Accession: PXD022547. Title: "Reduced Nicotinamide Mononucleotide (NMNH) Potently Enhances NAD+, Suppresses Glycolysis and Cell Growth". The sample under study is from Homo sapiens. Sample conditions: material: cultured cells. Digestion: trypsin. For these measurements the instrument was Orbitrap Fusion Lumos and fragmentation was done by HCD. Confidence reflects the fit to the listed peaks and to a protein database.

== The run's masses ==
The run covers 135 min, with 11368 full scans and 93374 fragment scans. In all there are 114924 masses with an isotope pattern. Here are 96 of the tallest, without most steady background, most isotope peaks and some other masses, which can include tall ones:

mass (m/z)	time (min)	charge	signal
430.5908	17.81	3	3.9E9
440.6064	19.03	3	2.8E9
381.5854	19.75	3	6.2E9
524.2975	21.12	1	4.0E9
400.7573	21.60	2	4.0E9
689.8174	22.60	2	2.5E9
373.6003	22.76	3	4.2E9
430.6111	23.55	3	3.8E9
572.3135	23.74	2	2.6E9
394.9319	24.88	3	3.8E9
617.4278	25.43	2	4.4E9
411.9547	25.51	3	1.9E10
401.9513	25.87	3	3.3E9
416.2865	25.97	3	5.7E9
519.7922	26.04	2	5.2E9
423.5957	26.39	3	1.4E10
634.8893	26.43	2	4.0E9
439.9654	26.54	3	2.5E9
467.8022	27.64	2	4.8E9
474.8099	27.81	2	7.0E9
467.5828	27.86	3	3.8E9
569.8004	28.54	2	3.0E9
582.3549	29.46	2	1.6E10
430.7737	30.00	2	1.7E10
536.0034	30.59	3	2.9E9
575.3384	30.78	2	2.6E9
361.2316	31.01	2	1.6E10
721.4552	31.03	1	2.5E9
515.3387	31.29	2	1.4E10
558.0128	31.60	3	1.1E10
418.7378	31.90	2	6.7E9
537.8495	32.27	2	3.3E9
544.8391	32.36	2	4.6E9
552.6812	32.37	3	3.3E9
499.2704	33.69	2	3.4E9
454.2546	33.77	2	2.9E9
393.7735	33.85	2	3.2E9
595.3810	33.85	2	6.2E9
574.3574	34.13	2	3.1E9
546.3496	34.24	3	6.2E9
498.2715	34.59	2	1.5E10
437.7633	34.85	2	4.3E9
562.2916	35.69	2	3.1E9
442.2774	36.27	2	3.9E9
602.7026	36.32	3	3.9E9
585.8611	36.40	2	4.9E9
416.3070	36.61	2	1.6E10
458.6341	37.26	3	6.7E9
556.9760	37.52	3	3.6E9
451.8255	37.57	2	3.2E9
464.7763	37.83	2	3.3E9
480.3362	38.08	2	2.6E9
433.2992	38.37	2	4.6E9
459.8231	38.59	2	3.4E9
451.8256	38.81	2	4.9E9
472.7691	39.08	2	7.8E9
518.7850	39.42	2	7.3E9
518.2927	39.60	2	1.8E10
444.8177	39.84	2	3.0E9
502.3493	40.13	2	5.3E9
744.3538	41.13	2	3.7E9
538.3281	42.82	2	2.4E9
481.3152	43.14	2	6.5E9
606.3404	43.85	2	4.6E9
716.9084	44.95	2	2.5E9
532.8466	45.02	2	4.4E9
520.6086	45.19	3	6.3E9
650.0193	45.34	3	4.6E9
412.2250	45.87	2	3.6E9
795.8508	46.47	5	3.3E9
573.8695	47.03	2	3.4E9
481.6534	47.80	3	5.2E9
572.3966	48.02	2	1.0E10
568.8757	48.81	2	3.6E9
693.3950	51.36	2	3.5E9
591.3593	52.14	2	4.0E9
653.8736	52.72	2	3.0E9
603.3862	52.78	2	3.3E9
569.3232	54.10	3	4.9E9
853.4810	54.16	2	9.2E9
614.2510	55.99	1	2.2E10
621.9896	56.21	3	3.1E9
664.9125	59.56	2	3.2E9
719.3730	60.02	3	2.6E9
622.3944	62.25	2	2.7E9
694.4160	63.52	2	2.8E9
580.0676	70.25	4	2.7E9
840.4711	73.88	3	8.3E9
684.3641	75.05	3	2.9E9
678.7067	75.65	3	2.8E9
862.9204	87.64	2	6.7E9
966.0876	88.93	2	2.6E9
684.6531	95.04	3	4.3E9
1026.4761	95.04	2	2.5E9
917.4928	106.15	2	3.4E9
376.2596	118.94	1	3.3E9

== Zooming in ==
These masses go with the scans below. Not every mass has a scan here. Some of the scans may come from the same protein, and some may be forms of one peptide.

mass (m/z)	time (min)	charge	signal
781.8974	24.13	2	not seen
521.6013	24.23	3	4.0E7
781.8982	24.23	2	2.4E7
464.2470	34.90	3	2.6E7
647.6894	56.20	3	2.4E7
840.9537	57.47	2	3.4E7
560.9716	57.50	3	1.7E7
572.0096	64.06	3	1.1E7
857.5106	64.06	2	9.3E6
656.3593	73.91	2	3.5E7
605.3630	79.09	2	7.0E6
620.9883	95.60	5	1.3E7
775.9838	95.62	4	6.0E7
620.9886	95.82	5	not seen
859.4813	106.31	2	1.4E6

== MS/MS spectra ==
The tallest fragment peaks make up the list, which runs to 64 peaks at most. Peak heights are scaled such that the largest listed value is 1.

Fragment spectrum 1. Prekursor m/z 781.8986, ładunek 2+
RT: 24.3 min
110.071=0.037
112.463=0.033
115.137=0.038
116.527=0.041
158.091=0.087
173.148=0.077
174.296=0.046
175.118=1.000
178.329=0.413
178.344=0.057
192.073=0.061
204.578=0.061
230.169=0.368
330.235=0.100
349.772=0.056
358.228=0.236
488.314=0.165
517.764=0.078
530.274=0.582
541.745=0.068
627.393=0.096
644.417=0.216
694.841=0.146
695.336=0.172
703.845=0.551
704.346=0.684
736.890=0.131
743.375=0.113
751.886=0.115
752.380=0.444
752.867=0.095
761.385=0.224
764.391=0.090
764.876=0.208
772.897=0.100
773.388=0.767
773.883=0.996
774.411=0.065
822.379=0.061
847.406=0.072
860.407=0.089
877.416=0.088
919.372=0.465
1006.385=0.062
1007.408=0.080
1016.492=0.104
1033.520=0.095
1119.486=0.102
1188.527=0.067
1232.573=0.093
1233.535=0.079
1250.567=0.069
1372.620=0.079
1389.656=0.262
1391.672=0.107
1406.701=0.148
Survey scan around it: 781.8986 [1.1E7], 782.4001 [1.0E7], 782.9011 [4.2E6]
Peptide call: [TMT6plex]-QGDNC[Carbamidomethyl]DSIIRR (confidence 0.99)
Annotated peaks: 175.118 -> y1, 773.883 -> precursor-NH3²⁺ M+1, 773.388 -> precursor-NH3²⁺, 530.274 -> b3, 919.372 -> b6, 230.169 -> cleaved tag, 358.228 -> b1, 644.417 -> y5, 695.336 -> b10²⁺ M+1, 694.841 -> b10²⁺, 1016.492 -> y8-NH3, 1119.486 -> b8, 330.235 -> a1, 772.897 -> precursor-H2O²⁺, 627.393 -> y5-NH3, 1033.520 -> y8, 1232.573 -> b9, 158.091 -> y1-NH3, 1188.527 -> y10-NH3

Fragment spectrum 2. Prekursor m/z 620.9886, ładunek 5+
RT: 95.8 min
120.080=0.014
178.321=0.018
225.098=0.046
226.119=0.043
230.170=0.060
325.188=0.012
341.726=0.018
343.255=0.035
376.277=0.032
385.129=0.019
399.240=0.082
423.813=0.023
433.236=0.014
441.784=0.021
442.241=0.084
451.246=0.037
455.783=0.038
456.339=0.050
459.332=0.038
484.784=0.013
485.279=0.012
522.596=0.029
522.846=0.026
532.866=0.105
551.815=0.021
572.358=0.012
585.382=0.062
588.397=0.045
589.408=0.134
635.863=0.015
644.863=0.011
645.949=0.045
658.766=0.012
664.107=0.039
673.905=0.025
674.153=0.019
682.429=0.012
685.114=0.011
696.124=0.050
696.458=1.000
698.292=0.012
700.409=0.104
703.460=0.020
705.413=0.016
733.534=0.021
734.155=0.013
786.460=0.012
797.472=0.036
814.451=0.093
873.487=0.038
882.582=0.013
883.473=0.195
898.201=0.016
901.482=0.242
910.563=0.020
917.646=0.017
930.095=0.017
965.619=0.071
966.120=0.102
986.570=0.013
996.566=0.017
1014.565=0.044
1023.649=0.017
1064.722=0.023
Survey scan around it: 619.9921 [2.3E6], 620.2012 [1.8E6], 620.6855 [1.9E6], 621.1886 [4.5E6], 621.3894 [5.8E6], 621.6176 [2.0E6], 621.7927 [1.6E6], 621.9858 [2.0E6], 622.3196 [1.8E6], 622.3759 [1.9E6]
Peptide call: [TMT6plex]-ILEDNSIPQVK[TMT6plex]DIIFAIK[TMT6plex]K[TMT6plex] (confidence 0.99)
Annotated peaks: 696.458 -> y12³⁺, 901.482 -> b6, 883.473 -> b6-H2O, 589.408 -> y6²⁺, 532.866 -> y5²⁺, 700.409 -> b4, 814.451 -> b5, 585.382 -> b3, 230.170 -> cleaved tag, 456.339 -> b2, 588.397 -> y9³⁺, 645.949 -> y7²⁺, 1014.565 -> b7, 226.119 -> internal PQ, 664.107 -> y11³⁺, 873.487 -> a6, 459.332 -> y4²⁺, 797.472 -> internal PQVK[TMT6plex]D, 343.255 -> b1, 376.277 -> y1, 1064.722 -> y5, 423.813 -> y3²⁺, 733.534 -> y2, 910.563 -> internal PQVK[TMT6plex]DI, 703.460 -> y8²⁺, 996.566 -> b7-H2O, 120.080 -> imm(F), 734.155 -> y13³⁺, 986.570 -> a7, 325.188 -> internal PQV, 786.460 -> a5, 572.358 -> internal VK[TMT6plex]D

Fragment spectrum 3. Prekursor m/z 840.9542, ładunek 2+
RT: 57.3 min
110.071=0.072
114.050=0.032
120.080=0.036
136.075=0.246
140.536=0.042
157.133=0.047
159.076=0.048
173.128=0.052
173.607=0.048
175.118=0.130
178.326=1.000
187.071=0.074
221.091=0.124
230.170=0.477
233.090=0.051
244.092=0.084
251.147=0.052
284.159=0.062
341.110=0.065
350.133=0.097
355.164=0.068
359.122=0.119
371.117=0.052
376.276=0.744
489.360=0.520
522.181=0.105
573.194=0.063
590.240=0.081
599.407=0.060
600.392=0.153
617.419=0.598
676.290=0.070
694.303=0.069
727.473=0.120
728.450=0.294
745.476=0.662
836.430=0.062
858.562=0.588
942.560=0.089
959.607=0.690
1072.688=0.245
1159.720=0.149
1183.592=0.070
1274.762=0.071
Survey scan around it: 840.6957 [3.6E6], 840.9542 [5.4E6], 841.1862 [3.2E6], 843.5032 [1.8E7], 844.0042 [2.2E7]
Peptide call: YGEGDSLTLQQLK[TMT6plex] (confidence 0.99)
Annotated peaks: 376.276 -> y1, 959.607 -> y6, 745.476 -> y4, 617.419 -> y3, 858.562 -> y5, 489.360 -> y2, 230.170 -> cleaved tag, 728.450 -> y4-NH3, 136.075 -> imm(Y), 1072.688 -> y7, 600.392 -> y3-NH3, 1159.720 -> y8, 221.091 -> b2, 359.122 -> internal GEGD, 522.181 -> b5, 350.133 -> b3, 244.092 -> internal GEG, 187.071 -> internal GE, 1274.762 -> y9, 599.407 -> y3-H2O, 159.076 -> internal GE-CO

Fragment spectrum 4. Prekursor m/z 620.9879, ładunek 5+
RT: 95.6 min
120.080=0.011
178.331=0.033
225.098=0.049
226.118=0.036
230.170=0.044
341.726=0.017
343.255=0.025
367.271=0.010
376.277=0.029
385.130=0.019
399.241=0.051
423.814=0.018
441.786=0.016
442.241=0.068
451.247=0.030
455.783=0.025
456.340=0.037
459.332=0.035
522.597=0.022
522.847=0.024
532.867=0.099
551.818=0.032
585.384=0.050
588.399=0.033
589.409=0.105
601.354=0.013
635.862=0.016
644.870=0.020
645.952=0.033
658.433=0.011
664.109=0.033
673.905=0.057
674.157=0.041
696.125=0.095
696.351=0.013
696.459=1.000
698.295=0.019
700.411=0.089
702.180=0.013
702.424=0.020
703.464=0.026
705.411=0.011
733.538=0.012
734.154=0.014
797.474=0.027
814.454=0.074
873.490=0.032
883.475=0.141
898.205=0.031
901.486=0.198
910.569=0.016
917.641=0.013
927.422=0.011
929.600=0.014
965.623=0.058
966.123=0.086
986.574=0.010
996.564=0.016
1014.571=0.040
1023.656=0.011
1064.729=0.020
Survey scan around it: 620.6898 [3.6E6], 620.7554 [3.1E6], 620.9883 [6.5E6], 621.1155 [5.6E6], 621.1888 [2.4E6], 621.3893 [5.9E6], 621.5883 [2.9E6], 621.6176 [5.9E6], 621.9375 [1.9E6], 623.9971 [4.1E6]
Same precursor as scan 2 and at about the same time. Shared peaks include scan 2's y5²⁺, y6²⁺, y7²⁺, y8²⁺, y9³⁺, y11³⁺, y12³⁺ and y13³⁺.
Peptide call: [TMT6plex]-ILEDNSIPQVK[TMT6plex]DIIFAIK[TMT6plex]K[TMT6plex] (confidence 0.99)
Annotated peaks: 696.459 -> y12³⁺, 901.486 -> b6, 883.475 -> b6-H2O, 589.409 -> y6²⁺, 532.867 -> y5²⁺, 700.411 -> b4, 814.454 -> b5, 585.384 -> b3, 230.170 -> cleaved tag, 1014.571 -> b7, 456.340 -> b2, 226.118 -> internal PQ, 459.332 -> y4²⁺, 645.952 -> y7²⁺, 664.109 -> y11³⁺, 588.399 -> y9³⁺, 873.490 -> a6, 376.277 -> y1, 797.474 -> internal PQVK[TMT6plex]D, 703.464 -> y8²⁺, 343.255 -> b1, 1064.729 -> y5, 423.814 -> y3²⁺, 996.564 -> b7-H2O, 734.154 -> y13³⁺, 733.538 -> y2, 120.080 -> imm(F), 367.271 -> y2²⁺, 986.574 -> a7

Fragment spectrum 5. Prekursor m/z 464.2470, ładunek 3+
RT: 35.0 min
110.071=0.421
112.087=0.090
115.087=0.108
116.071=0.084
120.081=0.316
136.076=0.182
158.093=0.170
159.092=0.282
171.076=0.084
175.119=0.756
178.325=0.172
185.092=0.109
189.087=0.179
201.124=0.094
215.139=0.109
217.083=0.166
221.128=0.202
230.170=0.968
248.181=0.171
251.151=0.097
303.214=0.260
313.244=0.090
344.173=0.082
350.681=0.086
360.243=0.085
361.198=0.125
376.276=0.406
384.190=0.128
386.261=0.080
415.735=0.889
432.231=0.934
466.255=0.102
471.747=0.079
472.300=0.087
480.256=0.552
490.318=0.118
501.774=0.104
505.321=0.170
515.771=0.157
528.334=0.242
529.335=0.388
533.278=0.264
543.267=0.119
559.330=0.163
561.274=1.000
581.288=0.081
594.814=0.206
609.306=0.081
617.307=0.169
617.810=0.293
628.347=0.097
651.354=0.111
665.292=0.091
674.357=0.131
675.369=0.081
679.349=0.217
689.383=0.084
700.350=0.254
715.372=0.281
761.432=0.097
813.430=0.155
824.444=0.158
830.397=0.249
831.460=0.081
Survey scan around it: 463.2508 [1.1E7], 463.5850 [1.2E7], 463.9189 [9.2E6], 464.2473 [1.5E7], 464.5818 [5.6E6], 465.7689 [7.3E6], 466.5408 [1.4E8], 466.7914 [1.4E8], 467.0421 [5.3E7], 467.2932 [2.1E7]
Peptide call: [TMT6plex]-SDELREAWR (confidence 0.99)
Annotated peaks: 561.274 -> b3, 230.170 -> cleaved tag, 432.231 -> b2, 415.735 -> b5²⁺, 175.119 -> y1, 480.256 -> b6²⁺, 159.092 -> imm(W), 533.278 -> a3, 700.350 -> y5-NH3, 158.093 -> y1-NH3, 515.771 -> b7²⁺, 813.430 -> b5-NH3, 674.357 -> b4, 361.198 -> y2, 543.267 -> b3-H2O, 112.087 -> imm(R-NH3), 350.681 -> y5-NH3²⁺, 344.173 -> y2-NH3, 471.747 -> b6-NH3²⁺

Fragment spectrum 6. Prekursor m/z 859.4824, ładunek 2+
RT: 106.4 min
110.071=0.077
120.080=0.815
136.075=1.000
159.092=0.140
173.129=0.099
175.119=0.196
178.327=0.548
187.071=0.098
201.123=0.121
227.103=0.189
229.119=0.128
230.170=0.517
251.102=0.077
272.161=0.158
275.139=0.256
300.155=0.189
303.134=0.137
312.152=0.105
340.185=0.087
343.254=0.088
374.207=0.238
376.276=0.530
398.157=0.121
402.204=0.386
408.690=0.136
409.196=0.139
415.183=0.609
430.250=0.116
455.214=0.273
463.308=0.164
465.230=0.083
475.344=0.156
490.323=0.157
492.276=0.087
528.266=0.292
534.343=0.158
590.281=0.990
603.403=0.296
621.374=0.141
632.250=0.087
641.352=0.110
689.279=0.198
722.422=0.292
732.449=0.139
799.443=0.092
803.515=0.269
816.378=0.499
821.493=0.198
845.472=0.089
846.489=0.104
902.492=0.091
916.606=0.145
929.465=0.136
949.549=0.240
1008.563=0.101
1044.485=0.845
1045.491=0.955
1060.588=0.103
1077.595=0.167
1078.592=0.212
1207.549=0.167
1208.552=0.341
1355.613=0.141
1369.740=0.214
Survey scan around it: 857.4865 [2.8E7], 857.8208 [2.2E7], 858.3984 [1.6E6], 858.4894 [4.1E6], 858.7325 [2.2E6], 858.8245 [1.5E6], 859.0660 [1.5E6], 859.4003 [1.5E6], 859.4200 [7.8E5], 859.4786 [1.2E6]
Peptide call: not identified

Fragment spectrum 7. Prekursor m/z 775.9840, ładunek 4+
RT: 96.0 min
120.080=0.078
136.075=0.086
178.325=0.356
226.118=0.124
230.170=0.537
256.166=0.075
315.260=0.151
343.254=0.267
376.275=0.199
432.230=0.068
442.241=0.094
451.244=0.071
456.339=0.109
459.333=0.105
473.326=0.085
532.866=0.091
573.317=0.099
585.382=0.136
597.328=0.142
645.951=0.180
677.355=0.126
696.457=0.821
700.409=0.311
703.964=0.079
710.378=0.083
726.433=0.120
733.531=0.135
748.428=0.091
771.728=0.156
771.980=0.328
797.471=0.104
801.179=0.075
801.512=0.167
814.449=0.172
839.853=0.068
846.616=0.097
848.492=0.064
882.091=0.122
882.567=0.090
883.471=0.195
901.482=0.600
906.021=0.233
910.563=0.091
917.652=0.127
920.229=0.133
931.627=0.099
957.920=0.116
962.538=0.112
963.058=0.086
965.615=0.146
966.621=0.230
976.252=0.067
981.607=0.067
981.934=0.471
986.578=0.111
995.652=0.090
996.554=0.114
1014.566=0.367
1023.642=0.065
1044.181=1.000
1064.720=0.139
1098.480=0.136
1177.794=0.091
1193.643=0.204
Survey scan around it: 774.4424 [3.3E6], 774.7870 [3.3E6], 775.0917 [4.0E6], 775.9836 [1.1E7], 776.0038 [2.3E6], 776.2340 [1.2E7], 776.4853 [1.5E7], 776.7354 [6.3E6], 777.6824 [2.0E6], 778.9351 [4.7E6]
The same neutral mass as scan 2, at another charge and at about the same time. Shared peaks include that scan's b7, y1, y2, y4²⁺, y5, y5²⁺, y7²⁺ and y12³⁺.
Peptide call: [TMT6plex]-ILEDNSIPQVK[TMT6plex]DIIFAIK[TMT6plex]K[TMT6plex] (confidence 0.99)
Annotated peaks: 1044.181 -> y12²⁺, 696.457 -> y12³⁺, 901.482 -> b6, 230.170 -> cleaved tag, 1014.566 -> b7, 771.980 -> precursor-NH3⁴⁺ M+1, 700.409 -> b4, 343.254 -> b1, 906.021 -> b12²⁺, 376.275 -> y1, 883.471 -> b6-H2O, 645.951 -> y7²⁺, 814.449 -> b5, 801.512 -> y15³⁺ M+1, 771.728 -> precursor-NH3⁴⁺, 315.260 -> a1, 1064.720 -> y5, 585.382 -> b3, 733.531 -> y2, 920.229 -> y18³⁺, 917.652 -> y4, 226.118 -> internal PQ, 882.091 -> y9²⁺, 996.554 -> b7-H2O, 986.578 -> a7, 456.339 -> b2, 459.333 -> y4²⁺, 797.471 -> internal PQVK[TMT6plex]D, 931.627 -> y10²⁺, 846.616 -> y3, 532.866 -> y5²⁺, 1177.794 -> y6, 995.652 -> y11²⁺, 120.080 -> imm(F), 801.179 -> y15³⁺

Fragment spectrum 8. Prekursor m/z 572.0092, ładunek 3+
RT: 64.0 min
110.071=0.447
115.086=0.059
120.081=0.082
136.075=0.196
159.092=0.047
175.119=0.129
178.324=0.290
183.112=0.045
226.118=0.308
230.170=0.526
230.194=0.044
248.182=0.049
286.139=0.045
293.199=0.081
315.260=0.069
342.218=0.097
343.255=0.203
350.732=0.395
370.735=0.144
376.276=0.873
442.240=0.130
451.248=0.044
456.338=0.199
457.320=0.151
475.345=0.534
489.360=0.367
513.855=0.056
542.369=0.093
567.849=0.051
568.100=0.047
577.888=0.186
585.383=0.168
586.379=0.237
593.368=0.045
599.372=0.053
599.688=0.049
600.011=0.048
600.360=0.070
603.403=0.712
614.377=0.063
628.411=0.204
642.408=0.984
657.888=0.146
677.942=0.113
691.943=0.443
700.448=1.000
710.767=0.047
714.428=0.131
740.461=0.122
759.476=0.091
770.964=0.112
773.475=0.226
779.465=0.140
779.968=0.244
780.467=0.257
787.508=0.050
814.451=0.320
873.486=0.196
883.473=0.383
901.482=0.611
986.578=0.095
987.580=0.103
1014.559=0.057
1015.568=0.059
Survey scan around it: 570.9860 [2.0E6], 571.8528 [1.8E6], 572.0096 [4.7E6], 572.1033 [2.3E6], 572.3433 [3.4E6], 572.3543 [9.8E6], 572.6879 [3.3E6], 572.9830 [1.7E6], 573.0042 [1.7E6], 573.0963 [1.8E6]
Compared with scan 4, this peptide measures about 1386.90 Da lighter. Recurring here: that scan's b1, b2, b3, b5, b6, b7 and y1.
Peptide call: [TMT6plex]-ILEDNSIPQVK[TMT6plex] (confidence 0.99)
Annotated peaks: 376.276 -> y1, 603.403 -> y3, 901.482 -> b6, 475.345 -> y2, 230.170 -> cleaved tag, 350.732 -> y4²⁺, 883.473 -> b6-H2O, 814.451 -> b5, 226.118 -> internal PQ, 586.379 -> y3-NH3, 343.255 -> b1, 456.338 -> b2, 873.486 -> a6, 585.383 -> b3, 987.580 -> a7 M+1, 342.218 -> y4-NH3²⁺, 986.578 -> a7, 315.260 -> a1, 1015.568 -> b7 M+1, 1014.559 -> b7

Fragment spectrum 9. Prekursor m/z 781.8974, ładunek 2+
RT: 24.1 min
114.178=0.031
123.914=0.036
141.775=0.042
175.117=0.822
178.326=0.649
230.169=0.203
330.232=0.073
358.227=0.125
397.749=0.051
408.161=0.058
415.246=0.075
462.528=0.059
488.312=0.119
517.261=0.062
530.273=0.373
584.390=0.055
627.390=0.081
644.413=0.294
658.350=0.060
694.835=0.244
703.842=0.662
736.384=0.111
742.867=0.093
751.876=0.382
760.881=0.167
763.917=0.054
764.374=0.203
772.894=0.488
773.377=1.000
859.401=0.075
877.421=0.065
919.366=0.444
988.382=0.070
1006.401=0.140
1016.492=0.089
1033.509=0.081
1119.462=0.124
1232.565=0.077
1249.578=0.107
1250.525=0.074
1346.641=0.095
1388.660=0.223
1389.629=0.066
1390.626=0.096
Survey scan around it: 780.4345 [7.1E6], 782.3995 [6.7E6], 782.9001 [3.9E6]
Same precursor as scan 1 and at about the same time. The peaks in common include that scan's b1, b3, b6, b9, b10²⁺, y1, y5 and y8.
Peptide call: [TMT6plex]-QGDNC[Carbamidomethyl]DSIIRR (confidence 0.99)
Annotated peaks: 773.377 -> precursor-NH3²⁺, 175.117 -> y1, 772.894 -> precursor-H2O²⁺, 919.366 -> b6, 530.273 -> b3, 644.413 -> y5, 694.835 -> b10²⁺, 1388.660 -> b10, 230.169 -> cleaved tag, 1006.401 -> b7, 358.227 -> b1, 1016.492 -> y8-NH3, 627.390 -> y5-NH3, 1033.509 -> y8, 1232.565 -> b9, 415.246 -> b2, 330.232 -> a1, 988.382 -> b7-H2O, 517.261 -> y8²⁺

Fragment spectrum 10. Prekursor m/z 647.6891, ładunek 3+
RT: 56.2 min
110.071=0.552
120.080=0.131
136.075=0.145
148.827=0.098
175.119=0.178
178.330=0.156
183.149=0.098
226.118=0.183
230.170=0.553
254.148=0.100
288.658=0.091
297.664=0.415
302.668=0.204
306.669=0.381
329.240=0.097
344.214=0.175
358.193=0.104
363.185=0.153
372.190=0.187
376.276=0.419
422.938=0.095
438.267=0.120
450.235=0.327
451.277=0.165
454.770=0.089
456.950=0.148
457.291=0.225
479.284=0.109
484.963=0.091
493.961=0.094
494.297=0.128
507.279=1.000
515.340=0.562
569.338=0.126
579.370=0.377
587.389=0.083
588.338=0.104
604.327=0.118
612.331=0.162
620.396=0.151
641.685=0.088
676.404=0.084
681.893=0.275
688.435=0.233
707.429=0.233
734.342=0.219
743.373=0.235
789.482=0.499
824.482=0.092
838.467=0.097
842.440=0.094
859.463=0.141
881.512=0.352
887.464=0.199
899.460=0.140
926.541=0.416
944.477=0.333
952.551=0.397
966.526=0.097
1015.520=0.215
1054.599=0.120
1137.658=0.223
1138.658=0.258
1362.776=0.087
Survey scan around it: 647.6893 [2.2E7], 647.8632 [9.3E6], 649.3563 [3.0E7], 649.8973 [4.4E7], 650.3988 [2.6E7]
Peptide call: [TMT6plex]-NYPPWQHTTLSVLR (confidence 0.99)
Annotated peaks: 507.279 -> b2, 230.170 -> cleaved tag, 110.071 -> imm(H), 789.482 -> y7, 926.541 -> y8, 688.435 -> y6, 1015.520 -> b6, 887.464 -> b5, 175.119 -> y1, 344.214 -> b1, 612.331 -> y10-NH3²⁺, 136.075 -> imm(Y), 859.463 -> a5, 1054.599 -> y9, 604.327 -> b3, 479.284 -> a2, 454.770 -> y8-H2O²⁺, 641.685 -> precursor-H2O³⁺, 587.389 -> y5

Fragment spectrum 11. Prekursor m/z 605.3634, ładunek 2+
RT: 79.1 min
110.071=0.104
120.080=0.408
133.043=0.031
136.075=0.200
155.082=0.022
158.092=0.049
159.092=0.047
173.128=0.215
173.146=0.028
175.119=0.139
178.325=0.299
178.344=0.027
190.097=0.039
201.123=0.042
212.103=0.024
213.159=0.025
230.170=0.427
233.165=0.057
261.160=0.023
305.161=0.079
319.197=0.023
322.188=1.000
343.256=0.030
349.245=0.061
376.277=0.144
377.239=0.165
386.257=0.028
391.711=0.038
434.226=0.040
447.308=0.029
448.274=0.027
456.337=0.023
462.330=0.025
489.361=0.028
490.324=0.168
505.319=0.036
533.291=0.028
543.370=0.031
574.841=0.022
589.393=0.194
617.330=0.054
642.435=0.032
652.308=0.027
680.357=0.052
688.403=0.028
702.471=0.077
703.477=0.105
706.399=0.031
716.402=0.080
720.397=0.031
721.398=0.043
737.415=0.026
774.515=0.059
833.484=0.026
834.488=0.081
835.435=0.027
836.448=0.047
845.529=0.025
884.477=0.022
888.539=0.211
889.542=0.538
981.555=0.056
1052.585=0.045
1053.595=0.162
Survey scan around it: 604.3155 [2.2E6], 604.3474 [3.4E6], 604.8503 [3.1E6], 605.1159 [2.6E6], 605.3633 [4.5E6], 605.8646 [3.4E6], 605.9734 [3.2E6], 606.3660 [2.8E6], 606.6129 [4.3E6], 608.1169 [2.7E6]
Peptide call: [TMT6plex]-FIVIADFR (confidence 0.99)
Annotated peaks: 322.188 -> y2, 230.170 -> cleaved tag, 120.080 -> imm(F), 888.539 -> b6, 589.393 -> b3, 490.324 -> b2, 377.239 -> b1, 175.119 -> y1, 305.161 -> y2-NH3, 702.471 -> b4, 349.245 -> a1, 158.092 -> y1-NH3, 720.397 -> y6, 833.484 -> y7, 213.159 -> internal IV, 462.330 -> a2

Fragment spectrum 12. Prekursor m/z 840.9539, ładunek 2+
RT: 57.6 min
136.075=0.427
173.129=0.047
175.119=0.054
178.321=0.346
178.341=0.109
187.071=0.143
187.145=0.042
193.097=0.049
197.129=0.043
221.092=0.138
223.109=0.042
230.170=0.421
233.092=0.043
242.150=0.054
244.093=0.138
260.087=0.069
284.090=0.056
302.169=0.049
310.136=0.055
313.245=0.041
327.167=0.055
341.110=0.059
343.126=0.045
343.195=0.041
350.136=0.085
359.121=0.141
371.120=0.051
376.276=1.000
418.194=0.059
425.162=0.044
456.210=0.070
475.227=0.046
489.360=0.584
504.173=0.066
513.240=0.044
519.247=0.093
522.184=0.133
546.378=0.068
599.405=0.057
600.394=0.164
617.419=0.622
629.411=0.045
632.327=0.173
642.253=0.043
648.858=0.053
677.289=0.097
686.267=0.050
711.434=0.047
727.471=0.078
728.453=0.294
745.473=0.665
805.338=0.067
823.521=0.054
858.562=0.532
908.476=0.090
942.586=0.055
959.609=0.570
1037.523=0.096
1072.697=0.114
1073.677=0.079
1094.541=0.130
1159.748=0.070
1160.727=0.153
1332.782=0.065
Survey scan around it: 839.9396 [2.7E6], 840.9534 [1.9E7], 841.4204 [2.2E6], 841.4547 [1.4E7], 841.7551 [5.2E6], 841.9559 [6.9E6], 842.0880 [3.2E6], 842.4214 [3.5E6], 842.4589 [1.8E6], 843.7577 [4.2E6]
The same precursor as scan 3 and at about the same time. The peaks in common include scan 3's b5, y1, y2, y3, y4, y5, y6 and y7.
Peptide call: YGEGDSLTLQQLK[TMT6plex] (confidence 0.99)
Annotated peaks: 376.276 -> y1, 745.473 -> y4, 617.419 -> y3, 489.360 -> y2, 959.609 -> y6, 858.562 -> y5, 136.075 -> imm(Y), 230.170 -> cleaved tag, 728.453 -> y4-NH3, 600.394 -> y3-NH3, 187.071 -> internal GE, 359.121 -> internal GEGD, 221.092 -> b2, 244.093 -> internal GEG, 522.184 -> b5, 1072.697 -> y7, 350.136 -> b3, 727.471 -> y4-H2O, 260.087 -> internal GDS, 805.338 -> b8-H2O, 504.173 -> b5-H2O, 599.405 -> y3-H2O, 942.586 -> y6-NH3, 242.150 -> internal LQ, 302.169 -> internal SLT, 193.097 -> a2, 343.195 -> internal TLQ

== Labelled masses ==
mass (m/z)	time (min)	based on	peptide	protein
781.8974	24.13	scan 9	[TMT6plex]-QGDNC[Carbamidomethyl]DSIIRR	LARS1
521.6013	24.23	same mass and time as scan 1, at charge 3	[TMT6plex]-QGDNC[Carbamidomethyl]DSIIRR	LARS1
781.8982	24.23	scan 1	[TMT6plex]-QGDNC[Carbamidomethyl]DSIIRR	LARS1
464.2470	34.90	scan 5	[TMT6plex]-SDELREAWR	G6PD
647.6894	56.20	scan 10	[TMT6plex]-NYPPWQHTTLSVLR	LARS1
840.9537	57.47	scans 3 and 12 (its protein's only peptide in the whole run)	YGEGDSLTLQQLK[TMT6plex]	SLC39A14 (rests on one peptide)
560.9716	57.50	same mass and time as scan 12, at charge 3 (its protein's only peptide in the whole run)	YGEGDSLTLQQLK[TMT6plex]	SLC39A14 (rests on one peptide)
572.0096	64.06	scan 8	[TMT6plex]-ILEDNSIPQVK[TMT6plex]	PDHB
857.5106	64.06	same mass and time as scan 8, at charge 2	[TMT6plex]-ILEDNSIPQVK[TMT6plex]	PDHB
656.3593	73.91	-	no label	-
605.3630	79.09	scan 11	[TMT6plex]-FIVIADFR	RPIA
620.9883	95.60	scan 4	[TMT6plex]-ILEDNSIPQVK[TMT6plex]DIIFAIK[TMT6plex]K[TMT6plex]	PDHB
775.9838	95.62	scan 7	[TMT6plex]-ILEDNSIPQVK[TMT6plex]DIIFAIK[TMT6plex]K[TMT6plex]	PDHB
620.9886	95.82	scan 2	[TMT6plex]-ILEDNSIPQVK[TMT6plex]DIIFAIK[TMT6plex]K[TMT6plex]	PDHB
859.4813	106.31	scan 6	no label	-

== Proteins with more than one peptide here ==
- Scans 1, 9 and 10: 2 peptides of Leucine--tRNA ligase, cytoplasmic (LARS1, Q9P2J5). These scans cover residues 943-956 and 1089-1099 of its 1176 residues.
- Scans 2, 4, 7 and 8: 2 peptides of Pyruvate dehydrogenase E1 component subunit beta, mitochondrial (PDHB, P11177). These scans cover residues 337-355 of its 359 residues.